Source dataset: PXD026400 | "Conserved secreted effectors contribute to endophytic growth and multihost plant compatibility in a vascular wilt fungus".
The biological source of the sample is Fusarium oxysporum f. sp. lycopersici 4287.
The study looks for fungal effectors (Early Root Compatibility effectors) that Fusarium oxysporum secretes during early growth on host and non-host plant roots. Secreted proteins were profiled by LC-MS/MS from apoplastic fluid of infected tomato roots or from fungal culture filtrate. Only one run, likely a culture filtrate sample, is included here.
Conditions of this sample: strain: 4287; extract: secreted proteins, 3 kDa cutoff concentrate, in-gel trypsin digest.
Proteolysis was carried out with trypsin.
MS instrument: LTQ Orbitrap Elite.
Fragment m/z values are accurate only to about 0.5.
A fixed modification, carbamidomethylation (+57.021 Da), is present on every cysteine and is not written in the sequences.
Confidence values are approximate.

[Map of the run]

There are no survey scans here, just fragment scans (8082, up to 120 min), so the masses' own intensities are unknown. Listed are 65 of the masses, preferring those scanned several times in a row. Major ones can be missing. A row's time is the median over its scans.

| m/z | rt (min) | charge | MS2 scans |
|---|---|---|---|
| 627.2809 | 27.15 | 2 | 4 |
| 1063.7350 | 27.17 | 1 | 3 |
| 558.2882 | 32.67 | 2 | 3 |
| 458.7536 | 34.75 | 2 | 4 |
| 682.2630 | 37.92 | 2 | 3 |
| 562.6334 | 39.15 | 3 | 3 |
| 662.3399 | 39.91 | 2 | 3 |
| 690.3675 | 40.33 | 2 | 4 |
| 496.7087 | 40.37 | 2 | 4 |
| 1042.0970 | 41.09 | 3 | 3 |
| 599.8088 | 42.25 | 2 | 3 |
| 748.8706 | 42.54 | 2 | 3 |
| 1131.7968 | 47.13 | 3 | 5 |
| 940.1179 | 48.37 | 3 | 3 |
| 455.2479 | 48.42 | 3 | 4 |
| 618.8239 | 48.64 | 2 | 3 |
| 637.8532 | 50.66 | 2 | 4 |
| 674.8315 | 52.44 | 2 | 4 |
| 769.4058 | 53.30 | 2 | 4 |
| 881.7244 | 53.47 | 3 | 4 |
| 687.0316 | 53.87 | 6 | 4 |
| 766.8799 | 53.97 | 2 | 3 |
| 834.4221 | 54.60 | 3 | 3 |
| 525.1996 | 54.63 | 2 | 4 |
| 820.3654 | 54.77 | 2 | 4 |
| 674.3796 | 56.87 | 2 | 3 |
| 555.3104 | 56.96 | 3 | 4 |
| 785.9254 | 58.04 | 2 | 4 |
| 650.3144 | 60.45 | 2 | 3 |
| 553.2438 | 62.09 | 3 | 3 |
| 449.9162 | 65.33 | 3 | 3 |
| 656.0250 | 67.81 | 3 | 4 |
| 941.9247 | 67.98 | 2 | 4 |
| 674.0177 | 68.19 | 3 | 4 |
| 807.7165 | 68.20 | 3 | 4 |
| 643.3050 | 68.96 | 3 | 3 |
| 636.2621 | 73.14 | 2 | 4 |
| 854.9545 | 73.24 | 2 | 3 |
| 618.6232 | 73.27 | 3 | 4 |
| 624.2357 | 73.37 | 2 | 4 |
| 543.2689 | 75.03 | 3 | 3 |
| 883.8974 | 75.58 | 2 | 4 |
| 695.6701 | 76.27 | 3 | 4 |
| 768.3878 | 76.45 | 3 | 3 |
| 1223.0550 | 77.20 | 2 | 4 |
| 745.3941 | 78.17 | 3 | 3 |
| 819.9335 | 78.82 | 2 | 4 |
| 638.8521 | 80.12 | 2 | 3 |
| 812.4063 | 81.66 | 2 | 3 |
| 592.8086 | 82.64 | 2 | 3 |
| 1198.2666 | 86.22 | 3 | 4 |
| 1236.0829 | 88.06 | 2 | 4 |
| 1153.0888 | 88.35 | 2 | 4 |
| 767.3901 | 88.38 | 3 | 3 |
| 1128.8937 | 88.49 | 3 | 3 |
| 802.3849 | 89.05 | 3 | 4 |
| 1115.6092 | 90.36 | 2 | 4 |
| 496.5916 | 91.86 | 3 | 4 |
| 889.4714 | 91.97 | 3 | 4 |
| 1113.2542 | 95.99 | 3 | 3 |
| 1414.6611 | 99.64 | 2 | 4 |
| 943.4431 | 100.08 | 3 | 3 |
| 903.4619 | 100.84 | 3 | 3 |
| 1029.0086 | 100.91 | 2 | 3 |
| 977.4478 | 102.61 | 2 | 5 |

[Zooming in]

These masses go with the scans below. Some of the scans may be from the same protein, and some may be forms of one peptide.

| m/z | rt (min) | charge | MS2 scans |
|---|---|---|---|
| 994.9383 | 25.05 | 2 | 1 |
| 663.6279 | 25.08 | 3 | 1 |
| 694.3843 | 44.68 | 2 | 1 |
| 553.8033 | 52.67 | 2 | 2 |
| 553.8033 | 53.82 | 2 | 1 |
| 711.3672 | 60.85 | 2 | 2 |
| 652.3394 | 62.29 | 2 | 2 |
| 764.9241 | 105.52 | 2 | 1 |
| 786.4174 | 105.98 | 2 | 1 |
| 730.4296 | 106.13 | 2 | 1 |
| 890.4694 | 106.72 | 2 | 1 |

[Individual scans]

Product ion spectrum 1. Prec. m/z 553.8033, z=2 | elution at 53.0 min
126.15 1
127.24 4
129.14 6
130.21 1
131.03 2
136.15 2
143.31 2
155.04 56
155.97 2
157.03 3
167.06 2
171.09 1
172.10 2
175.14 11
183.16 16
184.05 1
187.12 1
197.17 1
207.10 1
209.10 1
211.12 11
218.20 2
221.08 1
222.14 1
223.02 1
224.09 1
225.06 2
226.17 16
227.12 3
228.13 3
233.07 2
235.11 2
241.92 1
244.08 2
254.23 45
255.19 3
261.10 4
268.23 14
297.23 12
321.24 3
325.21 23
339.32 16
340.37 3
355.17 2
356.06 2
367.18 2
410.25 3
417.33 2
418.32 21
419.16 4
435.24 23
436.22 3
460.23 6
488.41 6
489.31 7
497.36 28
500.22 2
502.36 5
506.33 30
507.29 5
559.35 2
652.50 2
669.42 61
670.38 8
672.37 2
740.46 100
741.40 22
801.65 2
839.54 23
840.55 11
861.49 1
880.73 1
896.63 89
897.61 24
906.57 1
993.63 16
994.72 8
Best match: LPGVAYAPYR
Certainty: 99%
Explained peaks:
* 740.46 = y6
* 896.63 = y8
* 669.42 = y5
* 506.33 = y4
* 497.36 = y9²⁺
* 897.61 = y8 iso1
* 839.54 = y7
* 435.24 = y3
* 741.40 = y6 iso1
* 418.32 = y3-NH3
* 183.16 = a2
* 339.32 = a4
* 993.63 = y9
* 268.23 = b3
* 175.14 = y1
* 211.12 = b2
* 840.55 = y7 iso1
* 670.38 = y5 iso1
* 994.72 = y9 iso1
* 489.31 = y4-NH3
* 488.41 = y4-H2O
* 507.29 = y4 iso1
* 419.16 = y3-NH3 iso1
* 321.24 = y2-NH3
* 436.22 = y3 iso1
* 136.15 = immonium Y
* 417.33 = y3-H2O
* 367.18 = b4
* 672.37 = b7

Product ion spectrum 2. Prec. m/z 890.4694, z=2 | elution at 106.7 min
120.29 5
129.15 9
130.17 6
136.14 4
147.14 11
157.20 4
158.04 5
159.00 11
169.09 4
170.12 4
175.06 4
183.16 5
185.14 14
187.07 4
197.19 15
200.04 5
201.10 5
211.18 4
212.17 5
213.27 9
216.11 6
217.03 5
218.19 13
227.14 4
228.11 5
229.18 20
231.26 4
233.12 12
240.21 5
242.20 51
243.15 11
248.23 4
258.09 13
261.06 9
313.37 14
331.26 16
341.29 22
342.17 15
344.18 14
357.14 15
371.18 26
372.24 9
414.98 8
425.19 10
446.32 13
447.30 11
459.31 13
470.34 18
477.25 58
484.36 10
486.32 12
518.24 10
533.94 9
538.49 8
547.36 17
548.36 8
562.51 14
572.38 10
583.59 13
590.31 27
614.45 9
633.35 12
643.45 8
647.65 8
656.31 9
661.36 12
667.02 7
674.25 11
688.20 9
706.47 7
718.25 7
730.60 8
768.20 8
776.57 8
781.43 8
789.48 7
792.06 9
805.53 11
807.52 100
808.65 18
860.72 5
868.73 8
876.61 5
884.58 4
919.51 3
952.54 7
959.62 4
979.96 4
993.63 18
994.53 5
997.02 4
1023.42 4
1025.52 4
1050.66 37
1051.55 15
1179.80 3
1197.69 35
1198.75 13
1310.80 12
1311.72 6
Best match: GAIVELFGWPYTDIAK
Certainty: 99%
Explained peaks:
* 807.52 = y7
* 242.20 = b3
* 1050.66 = y9
* 1197.69 = y10
* 341.29 = b4
* 993.63 = y8
* 808.65 = y7 iso1
* 470.34 = b5
* 547.36 = y5
* 331.26 = y3
* 1051.55 = y9 iso1
* 313.37 = a4 or y3-H2O
* 1198.75 = y10 iso1
* 218.19 = y2
* 446.32 = y4
* 1310.80 = y11
* 147.14 = y1
* 129.15 = b2
* 730.60 = b7
* 548.36 = y5 iso1
* 789.48 = y7-H2O
* 1311.72 = y11 iso1
* 994.53 = y8 iso1
* 120.29 = immonium F
* 136.14 = immonium Y
* 1179.80 = y10-H2O

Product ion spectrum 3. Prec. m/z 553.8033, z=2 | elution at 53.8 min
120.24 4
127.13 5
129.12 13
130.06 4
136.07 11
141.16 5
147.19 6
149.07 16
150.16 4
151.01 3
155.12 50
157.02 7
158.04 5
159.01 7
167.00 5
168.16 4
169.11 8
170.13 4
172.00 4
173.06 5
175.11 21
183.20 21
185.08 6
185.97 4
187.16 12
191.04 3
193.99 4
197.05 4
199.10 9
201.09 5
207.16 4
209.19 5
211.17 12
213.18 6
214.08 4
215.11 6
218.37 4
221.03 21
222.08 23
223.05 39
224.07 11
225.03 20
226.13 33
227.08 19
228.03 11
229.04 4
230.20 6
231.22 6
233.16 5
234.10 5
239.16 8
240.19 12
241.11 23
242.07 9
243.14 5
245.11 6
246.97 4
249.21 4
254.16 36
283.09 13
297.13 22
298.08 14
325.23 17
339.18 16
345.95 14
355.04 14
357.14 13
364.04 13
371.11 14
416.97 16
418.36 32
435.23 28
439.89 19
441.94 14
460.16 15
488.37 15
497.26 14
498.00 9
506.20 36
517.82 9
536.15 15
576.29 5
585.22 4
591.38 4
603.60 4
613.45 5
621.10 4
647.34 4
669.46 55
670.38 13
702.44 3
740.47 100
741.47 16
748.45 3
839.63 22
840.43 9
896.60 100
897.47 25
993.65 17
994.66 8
Same precursor as scan 1. The peaks in common include scan 1's y1, y3, y4, y5, y6, y7, y8 and y9.
Best match: LPGVAYAPYR
Certainty: 99%
Explained peaks:
* 740.47 = y6
* 896.60 = y8
* 669.46 = y5
* 506.20 = y4
* 435.23 = y3
* 897.47 = y8 iso1
* 839.63 = y7
* 183.20 = a2
* 175.11 = y1
* 993.65 = y9
* 741.47 = y6 iso1
* 488.37 = y4-H2O
* 670.38 = y5 iso1
* 240.19 = a3
* 211.17 = b2
* 136.07 = immonium Y
* 840.43 = y7 iso1
* 994.66 = y9 iso1

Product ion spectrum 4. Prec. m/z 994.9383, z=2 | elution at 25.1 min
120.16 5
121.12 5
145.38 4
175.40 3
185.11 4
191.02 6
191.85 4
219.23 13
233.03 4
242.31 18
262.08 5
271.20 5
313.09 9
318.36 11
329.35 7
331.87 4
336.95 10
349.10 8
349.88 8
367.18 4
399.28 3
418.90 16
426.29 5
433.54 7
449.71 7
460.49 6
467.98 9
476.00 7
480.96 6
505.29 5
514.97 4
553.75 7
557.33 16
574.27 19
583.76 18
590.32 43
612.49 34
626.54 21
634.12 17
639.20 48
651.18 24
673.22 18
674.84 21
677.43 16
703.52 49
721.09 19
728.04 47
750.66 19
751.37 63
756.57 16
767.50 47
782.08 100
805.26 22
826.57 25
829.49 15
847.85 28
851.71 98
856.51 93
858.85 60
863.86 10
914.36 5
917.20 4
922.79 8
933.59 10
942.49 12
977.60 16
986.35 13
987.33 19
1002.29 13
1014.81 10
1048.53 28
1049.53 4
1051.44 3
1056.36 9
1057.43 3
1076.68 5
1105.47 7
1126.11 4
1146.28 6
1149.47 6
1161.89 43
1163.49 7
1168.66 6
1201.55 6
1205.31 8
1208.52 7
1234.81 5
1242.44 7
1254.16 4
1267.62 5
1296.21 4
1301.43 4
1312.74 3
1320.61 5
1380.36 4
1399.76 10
Best match: FAIQNDDHDQQSPGSSSR
Certainty: 98%
Explained peaks:
* 590.32 = y6
* 1048.53 = y10
* 805.26 = y8
* 574.27 = b5
* 677.43 = y7
* 557.33 = b5-NH3
* 829.49 = y15²⁺
* 219.23 = b2
* 933.59 = y9
* 1399.76 = b12
* 1056.36 = b9
* 349.10 = y3
* 191.02 = a2
* 262.08 = y2
* 1049.53 = y10 iso1
* 1312.74 = b11
* 1057.43 = b9 iso1

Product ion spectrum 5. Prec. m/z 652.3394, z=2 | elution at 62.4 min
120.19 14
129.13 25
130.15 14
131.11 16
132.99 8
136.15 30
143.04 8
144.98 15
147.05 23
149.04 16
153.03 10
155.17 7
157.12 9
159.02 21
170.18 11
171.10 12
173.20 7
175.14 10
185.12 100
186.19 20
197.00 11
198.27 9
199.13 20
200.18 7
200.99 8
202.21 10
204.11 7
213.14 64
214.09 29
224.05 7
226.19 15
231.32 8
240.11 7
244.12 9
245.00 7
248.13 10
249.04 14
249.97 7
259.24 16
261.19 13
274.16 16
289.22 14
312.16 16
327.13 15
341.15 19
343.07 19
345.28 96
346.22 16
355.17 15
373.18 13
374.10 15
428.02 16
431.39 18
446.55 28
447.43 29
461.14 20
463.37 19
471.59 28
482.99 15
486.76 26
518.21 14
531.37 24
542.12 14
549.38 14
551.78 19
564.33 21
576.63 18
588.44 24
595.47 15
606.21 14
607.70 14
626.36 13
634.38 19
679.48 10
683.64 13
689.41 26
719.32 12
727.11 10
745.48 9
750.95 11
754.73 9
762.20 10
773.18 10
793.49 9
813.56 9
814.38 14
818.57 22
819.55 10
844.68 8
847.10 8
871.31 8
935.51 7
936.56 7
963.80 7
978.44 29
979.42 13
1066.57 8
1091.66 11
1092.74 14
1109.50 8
Best match: IVICETGWPTK
Certainty: 99%
Explained peaks:
* 185.12 = a2
* 345.28 = y3
* 213.14 = b2
* 978.44 = y8
* 689.41 = y6
* 129.13 = y1-H2O
* 531.37 = y4
* 588.44 = y5
* 147.05 = y1
* 818.57 = y7
* 159.02 = immonium W
* 979.42 = y8 iso1
* 1091.66 = y9
* 248.13 = y2
* 819.55 = y7 iso1
* 231.32 = y2-NH3

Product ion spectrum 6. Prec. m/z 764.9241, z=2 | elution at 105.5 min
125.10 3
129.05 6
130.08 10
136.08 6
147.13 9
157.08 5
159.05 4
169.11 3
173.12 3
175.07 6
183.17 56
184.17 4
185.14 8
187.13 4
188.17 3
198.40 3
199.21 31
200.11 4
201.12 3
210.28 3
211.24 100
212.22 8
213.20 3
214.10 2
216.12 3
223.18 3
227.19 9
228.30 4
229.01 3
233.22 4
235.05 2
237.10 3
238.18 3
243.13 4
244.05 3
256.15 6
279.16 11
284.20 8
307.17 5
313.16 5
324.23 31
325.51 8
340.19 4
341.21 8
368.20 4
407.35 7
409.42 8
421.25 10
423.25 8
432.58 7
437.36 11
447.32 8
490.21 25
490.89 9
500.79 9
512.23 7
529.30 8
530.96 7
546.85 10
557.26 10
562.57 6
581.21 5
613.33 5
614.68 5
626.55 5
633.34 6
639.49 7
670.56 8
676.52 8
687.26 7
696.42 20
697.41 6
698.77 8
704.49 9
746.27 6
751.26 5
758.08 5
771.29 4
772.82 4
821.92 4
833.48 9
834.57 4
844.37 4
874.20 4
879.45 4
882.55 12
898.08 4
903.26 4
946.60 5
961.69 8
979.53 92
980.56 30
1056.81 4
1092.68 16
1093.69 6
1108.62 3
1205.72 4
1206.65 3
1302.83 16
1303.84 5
Best match: LIPLLPWGSEFEK
Certainty: 99%
Explained peaks:
* 979.53 = y8
* 324.23 = b3
* 199.21 = a2
* 980.56 = y8 iso1
* 490.21 = y8²⁺
* 696.42 = y6
* 1092.68 = y9
* 1302.83 = y11
* 882.55 = y7
* 437.36 = b4
* 546.85 = y9²⁺
* 130.08 = y1-NH3
* 147.13 = y1
* 833.48 = b7
* 227.19 = b2
* 409.42 = a4
* 423.25 = y3
* 639.49 = y5
* 1093.69 = y9 iso1
* 697.41 = y6 iso1
* 1303.84 = y11 iso1
* 1205.72 = y10
* 159.05 = immonium W
* 834.57 = b7 iso1
* 1206.65 = y10 iso1

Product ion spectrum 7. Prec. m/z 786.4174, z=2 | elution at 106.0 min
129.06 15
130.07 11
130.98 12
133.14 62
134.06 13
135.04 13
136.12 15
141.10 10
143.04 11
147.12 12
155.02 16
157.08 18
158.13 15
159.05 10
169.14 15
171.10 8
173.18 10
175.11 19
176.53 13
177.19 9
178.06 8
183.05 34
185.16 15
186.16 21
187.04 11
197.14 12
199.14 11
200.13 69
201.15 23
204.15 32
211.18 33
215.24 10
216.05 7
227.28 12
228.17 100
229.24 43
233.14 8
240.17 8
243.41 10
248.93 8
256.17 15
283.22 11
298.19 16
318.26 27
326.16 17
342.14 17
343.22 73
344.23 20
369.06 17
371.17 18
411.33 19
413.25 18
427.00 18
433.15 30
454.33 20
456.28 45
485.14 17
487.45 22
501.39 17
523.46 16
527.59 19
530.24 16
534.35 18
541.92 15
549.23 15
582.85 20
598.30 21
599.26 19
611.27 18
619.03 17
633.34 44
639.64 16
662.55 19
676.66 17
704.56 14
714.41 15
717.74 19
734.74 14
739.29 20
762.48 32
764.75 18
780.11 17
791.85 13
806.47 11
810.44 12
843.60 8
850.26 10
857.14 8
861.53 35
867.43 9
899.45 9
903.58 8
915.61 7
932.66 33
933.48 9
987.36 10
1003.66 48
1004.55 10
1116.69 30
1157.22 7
Best match: NLDLLAAVESLDNGK
Certainty: 99%
Explained peaks:
* 228.17 = b2
* 343.22 = b3
* 200.13 = a2
* 1003.66 = y10
* 456.28 = b4
* 633.34 = y6
* 861.53 = y8
* 211.18 = b2-NH3
* 932.66 = y9
* 762.48 = y7
* 204.15 = y2
* 433.15 = y4
* 1116.69 = y11
* 318.26 = y3
* 186.16 = y2-H2O
* 326.16 = b3-NH3
* 147.12 = y1
* 1004.55 = y10 iso1
* 933.48 = y9 iso1
* 915.61 = y9-NH3

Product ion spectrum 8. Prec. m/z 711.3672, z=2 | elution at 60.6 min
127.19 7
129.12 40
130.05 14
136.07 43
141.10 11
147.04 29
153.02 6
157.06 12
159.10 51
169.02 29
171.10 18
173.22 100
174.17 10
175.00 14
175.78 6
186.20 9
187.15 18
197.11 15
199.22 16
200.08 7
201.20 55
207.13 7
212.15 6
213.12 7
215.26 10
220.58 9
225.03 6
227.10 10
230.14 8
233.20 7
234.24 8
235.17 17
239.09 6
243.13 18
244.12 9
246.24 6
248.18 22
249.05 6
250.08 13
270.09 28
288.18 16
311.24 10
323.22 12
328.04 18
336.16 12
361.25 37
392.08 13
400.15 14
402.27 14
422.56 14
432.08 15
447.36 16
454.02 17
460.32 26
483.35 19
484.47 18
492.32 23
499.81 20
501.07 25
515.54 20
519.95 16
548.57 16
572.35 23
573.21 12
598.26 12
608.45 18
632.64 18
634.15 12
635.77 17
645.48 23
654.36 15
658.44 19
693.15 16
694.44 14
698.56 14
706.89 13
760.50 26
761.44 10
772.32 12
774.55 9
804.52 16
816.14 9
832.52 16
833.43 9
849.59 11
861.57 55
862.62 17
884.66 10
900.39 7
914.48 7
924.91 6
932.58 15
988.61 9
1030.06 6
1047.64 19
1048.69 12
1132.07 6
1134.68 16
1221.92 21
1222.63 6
Best match: SLSSWTDGQVITK
Certainty: 99%
Explained peaks:
* 173.22 = a2
* 861.57 = y8
* 201.20 = b2
* 159.10 = immonium W
* 129.12 = y1-H2O
* 361.25 = y3
* 147.04 = y1
* 460.32 = y4
* 760.50 = y7
* 645.48 = y6
* 248.18 = y2
* 1047.64 = y9
* 862.62 = y8 iso1
* 288.18 = b3
* 1134.68 = y10
* 1048.69 = y9 iso1
* 323.22 = y6²⁺
* 761.44 = y7 iso1

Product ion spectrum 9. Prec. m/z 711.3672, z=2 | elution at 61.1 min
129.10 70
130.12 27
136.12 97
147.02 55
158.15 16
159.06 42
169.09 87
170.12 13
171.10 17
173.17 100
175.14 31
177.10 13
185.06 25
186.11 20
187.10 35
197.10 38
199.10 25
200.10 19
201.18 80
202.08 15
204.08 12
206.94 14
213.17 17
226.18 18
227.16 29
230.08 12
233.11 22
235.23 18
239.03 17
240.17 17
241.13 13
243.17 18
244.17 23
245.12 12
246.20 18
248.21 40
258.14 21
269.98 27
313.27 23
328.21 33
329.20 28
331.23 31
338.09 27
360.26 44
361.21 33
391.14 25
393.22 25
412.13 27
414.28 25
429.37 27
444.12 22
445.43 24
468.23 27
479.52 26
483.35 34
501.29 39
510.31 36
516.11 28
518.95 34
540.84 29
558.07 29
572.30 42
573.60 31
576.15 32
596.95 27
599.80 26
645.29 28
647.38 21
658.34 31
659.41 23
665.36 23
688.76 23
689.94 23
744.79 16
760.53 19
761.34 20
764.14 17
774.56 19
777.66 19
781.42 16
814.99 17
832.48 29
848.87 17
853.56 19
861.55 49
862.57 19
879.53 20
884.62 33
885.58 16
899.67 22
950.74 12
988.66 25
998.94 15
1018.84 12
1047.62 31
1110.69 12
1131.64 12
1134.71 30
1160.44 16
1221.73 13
Same precursor as scan 8. Recurring here: scan 8's b2, y1, y2, y7, y8, y9 and y10.
Best match: SLSSWTDGQVITK
Certainty: 99%
Explained peaks:
* 173.17 = a2
* 201.18 = b2
* 129.10 = y1-H2O
* 147.02 = y1
* 861.55 = y8
* 159.06 = immonium W
* 248.21 = y2
* 1047.62 = y9
* 1134.71 = y10
* 645.29 = y6 or b6-NH3
* 862.57 = y8 iso1
* 760.53 = y7
* 1221.73 = y11

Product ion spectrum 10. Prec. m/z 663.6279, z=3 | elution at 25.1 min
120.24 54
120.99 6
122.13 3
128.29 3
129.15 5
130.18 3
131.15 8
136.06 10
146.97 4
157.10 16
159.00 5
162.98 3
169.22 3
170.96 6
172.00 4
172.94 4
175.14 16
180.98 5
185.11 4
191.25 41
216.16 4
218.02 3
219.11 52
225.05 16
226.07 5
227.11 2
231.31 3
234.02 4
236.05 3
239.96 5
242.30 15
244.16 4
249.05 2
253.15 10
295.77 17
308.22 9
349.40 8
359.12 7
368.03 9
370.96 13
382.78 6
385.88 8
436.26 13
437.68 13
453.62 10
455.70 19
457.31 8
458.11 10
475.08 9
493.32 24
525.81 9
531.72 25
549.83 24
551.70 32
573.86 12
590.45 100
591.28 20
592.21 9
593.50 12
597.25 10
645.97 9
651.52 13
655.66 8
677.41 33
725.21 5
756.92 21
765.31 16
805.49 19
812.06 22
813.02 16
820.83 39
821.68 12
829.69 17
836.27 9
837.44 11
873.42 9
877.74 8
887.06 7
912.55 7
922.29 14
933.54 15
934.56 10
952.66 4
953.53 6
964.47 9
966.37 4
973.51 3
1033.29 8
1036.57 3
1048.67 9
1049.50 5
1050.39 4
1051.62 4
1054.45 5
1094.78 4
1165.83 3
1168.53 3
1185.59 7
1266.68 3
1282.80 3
Same neutral mass as scan 4, at another charge and at about the same time. The peaks in common include that scan's b2, y3, y6, y7, y8, y9, y10 and y15²⁺.
Best match: FAIQNDDHDQQSPGSSSR
Certainty: 99%
Explained peaks:
* 590.45 = y6
* 120.24 = immonium F
* 219.11 = b2
* 191.25 = a2
* 820.83 = b15²⁺
* 677.41 = y7
* 493.32 = y5
* 812.06 = b15-H2O²⁺
* 591.28 = y6 iso1
* 805.49 = y8
* 829.69 = y15²⁺
* 295.77 = y6²⁺
* 157.10 = y1-H2O
* 765.31 = y14²⁺
* 175.14 = y1 or y3²⁺
* 933.54 = y9
* 436.26 = y4
* 593.50 = y11²⁺
* 934.56 = y9 iso1
* 1048.67 = y10
* 349.40 = y3
* 1185.59 = y11
* 1049.50 = y10 iso1
* 244.16 = y2-H2O
* 1168.53 = y11-NH3

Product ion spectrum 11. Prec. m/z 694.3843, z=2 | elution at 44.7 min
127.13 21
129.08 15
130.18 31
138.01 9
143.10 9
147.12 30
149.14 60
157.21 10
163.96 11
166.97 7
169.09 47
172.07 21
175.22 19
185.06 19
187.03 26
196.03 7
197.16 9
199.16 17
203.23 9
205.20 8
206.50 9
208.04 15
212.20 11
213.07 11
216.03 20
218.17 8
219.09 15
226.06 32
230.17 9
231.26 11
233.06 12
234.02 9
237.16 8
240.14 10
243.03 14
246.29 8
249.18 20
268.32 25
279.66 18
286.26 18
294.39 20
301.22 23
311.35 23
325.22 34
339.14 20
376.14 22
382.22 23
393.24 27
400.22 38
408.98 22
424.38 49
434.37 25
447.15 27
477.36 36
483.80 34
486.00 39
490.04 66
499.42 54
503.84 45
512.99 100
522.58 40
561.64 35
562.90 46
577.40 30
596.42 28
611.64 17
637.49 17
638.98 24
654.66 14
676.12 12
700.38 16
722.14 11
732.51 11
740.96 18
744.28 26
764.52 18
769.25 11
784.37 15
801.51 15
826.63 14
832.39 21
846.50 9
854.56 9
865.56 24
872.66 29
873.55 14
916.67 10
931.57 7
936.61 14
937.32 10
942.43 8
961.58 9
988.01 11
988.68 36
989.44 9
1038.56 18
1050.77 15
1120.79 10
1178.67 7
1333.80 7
Best match: IGPALATGNTVVM[+15.9949]K
Certainty: 90%
Explained peaks:
* 424.38 = a5 or y8-H2O²⁺
* 147.12 = y1
* 393.24 = y3
* 268.32 = b3
* 434.37 = b5-H2O
* 865.56 = y8
* 311.35 = a4
* 376.14 = y3-NH3
* 294.39 = y2
* 339.14 = b4
* 764.52 = y7
* 129.08 = y1-H2O
* 936.61 = y9
* 1120.79 = y11
* 240.14 = a3
* 143.10 = a2

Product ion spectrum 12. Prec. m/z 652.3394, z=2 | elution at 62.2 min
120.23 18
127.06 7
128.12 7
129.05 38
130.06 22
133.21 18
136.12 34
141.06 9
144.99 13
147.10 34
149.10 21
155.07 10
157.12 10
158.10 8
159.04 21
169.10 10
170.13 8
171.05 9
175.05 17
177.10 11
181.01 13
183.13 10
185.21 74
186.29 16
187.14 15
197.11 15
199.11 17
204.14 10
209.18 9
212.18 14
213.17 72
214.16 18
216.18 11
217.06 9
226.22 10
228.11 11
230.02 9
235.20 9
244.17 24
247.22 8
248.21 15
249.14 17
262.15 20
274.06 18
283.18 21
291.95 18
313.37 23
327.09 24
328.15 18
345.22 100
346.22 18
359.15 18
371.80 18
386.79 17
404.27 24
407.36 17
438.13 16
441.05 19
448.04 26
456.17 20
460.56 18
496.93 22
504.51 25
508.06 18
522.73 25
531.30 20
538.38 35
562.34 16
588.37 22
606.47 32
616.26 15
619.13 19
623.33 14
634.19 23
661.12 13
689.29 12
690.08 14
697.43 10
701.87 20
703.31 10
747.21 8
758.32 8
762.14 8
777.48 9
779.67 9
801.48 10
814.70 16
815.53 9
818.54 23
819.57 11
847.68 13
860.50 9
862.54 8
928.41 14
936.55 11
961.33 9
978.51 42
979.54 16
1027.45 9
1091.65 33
Same precursor as scan 5 and at about the same time. Recurring here: scan 5's y1, y2, y3, y4, y5, y7, y8 and y9.
Best match: IVICETGWPTK
Certainty: 99%
Explained peaks:
* 345.22 = y3
* 185.21 = a2
* 213.17 = b2
* 978.51 = y8
* 147.10 = y1
* 1091.65 = y9
* 818.54 = y7
* 588.37 = y5
* 159.04 = immonium W
* 531.30 = y4
* 979.54 = y8 iso1
* 248.21 = y2
* 819.57 = y7 iso1

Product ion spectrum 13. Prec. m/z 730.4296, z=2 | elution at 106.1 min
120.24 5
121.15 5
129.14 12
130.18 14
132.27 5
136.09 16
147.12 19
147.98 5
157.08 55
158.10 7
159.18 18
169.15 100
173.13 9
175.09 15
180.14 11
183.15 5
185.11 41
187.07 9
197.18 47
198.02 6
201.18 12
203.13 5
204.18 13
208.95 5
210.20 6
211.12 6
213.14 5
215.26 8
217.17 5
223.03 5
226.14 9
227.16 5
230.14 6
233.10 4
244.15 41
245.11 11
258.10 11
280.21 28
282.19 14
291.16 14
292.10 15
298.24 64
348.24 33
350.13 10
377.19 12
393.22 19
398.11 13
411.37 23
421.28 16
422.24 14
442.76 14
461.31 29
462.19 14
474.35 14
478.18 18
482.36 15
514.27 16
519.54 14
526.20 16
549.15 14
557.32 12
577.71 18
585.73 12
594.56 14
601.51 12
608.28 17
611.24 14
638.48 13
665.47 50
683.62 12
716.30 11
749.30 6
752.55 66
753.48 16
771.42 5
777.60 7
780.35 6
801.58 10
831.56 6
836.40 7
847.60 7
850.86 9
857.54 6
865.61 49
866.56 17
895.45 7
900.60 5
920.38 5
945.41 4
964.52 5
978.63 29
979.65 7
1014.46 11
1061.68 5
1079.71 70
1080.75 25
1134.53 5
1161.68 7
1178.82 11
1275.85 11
Best match: ALPVTLLSGFLGSGK
Certainty: 99%
Explained peaks:
* 1079.71 = y11
* 752.55 = y8
* 157.08 = a2
* 665.47 = y7
* 865.61 = y9
* 185.11 = b2
* 348.24 = y4
* 461.31 = y5
* 978.63 = y10
* 1080.75 = y11 iso1
* 147.12 = y1
* 866.56 = y9 iso1
* 608.28 = y6
* 753.48 = y8 iso1
* 482.36 = b5
* 291.16 = y3
* 282.19 = b3
* 130.18 = y1-NH3
* 204.18 = y2
* 638.48 = y13²⁺
* 129.14 = y1-H2O
* 1275.85 = y13
* 1178.82 = y12
* 187.07 = y2-NH3
* 1161.68 = y12-NH3
* 847.60 = y9-H2O
* 979.65 = y10 iso1
* 777.60 = b8-H2O
* 1061.68 = y11-H2O
* 120.24 = immonium F

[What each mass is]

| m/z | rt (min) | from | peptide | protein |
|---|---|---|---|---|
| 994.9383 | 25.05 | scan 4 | FAIQNDDHDQQSPGSSSR | Alpha-amylase (A0A0J9UPJ5) |
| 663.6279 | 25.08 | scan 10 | FAIQNDDHDQQSPGSSSR | Alpha-amylase (A0A0J9UPJ5) |
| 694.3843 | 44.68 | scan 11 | IGPALATGNTVVM[+15.9949]K | Aldehyde dehydrogenase (A0A0J9WGM7) |
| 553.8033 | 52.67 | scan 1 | LPGVAYAPYR | Family 17 glucosidase SCW4 (A0A0J9WJC5) |
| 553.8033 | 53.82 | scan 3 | LPGVAYAPYR | Family 17 glucosidase SCW4 (A0A0J9WJC5) |
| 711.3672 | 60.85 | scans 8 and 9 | SLSSWTDGQVITK | Alpha-amylase (A0A0J9UPJ5) |
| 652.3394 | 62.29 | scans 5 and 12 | IVICETGWPTK | Family 17 glucosidase SCW4 (A0A0J9WJC5) |
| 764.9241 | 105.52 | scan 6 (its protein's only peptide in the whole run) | LIPLLPWGSEFEK | Dipeptidyl peptidase 3 (A0A0J9U549) (rests on one peptide) |
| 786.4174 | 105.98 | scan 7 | NLDLLAAVESLDNGK | Aldehyde dehydrogenase (A0A0J9WGM7) |
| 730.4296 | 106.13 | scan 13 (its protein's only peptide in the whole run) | ALPVTLLSGFLGSGK | PiT family inorganic phosphate transporter (A0A0J9UNH4) (rests on one peptide) |
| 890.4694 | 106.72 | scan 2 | GAIVELFGWPYTDIAK | Alpha-amylase (A0A0J9UPJ5) |

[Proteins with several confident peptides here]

- Scans 1, 3, 5 and 12: 2 peptides of Family 17 glucosidase SCW4 (FOXG_03723, A0A0J9WJC5). These scans cover residues 103-112 and 288-298 of its 371 residues.
- Scans 2, 4, 8, 9 and 10: 3 peptides of Alpha-amylase (FOXG_04689, A0A0J9UPJ5). These scans cover residues 329-344, 490-502 and 639-656 of its 785 residues.
- Scans 7 and 11: 2 peptides of Aldehyde dehydrogenase (FOXG_00928, A0A0J9WGM7). These scans cover residues 96-110 and 176-189 of its 493 residues.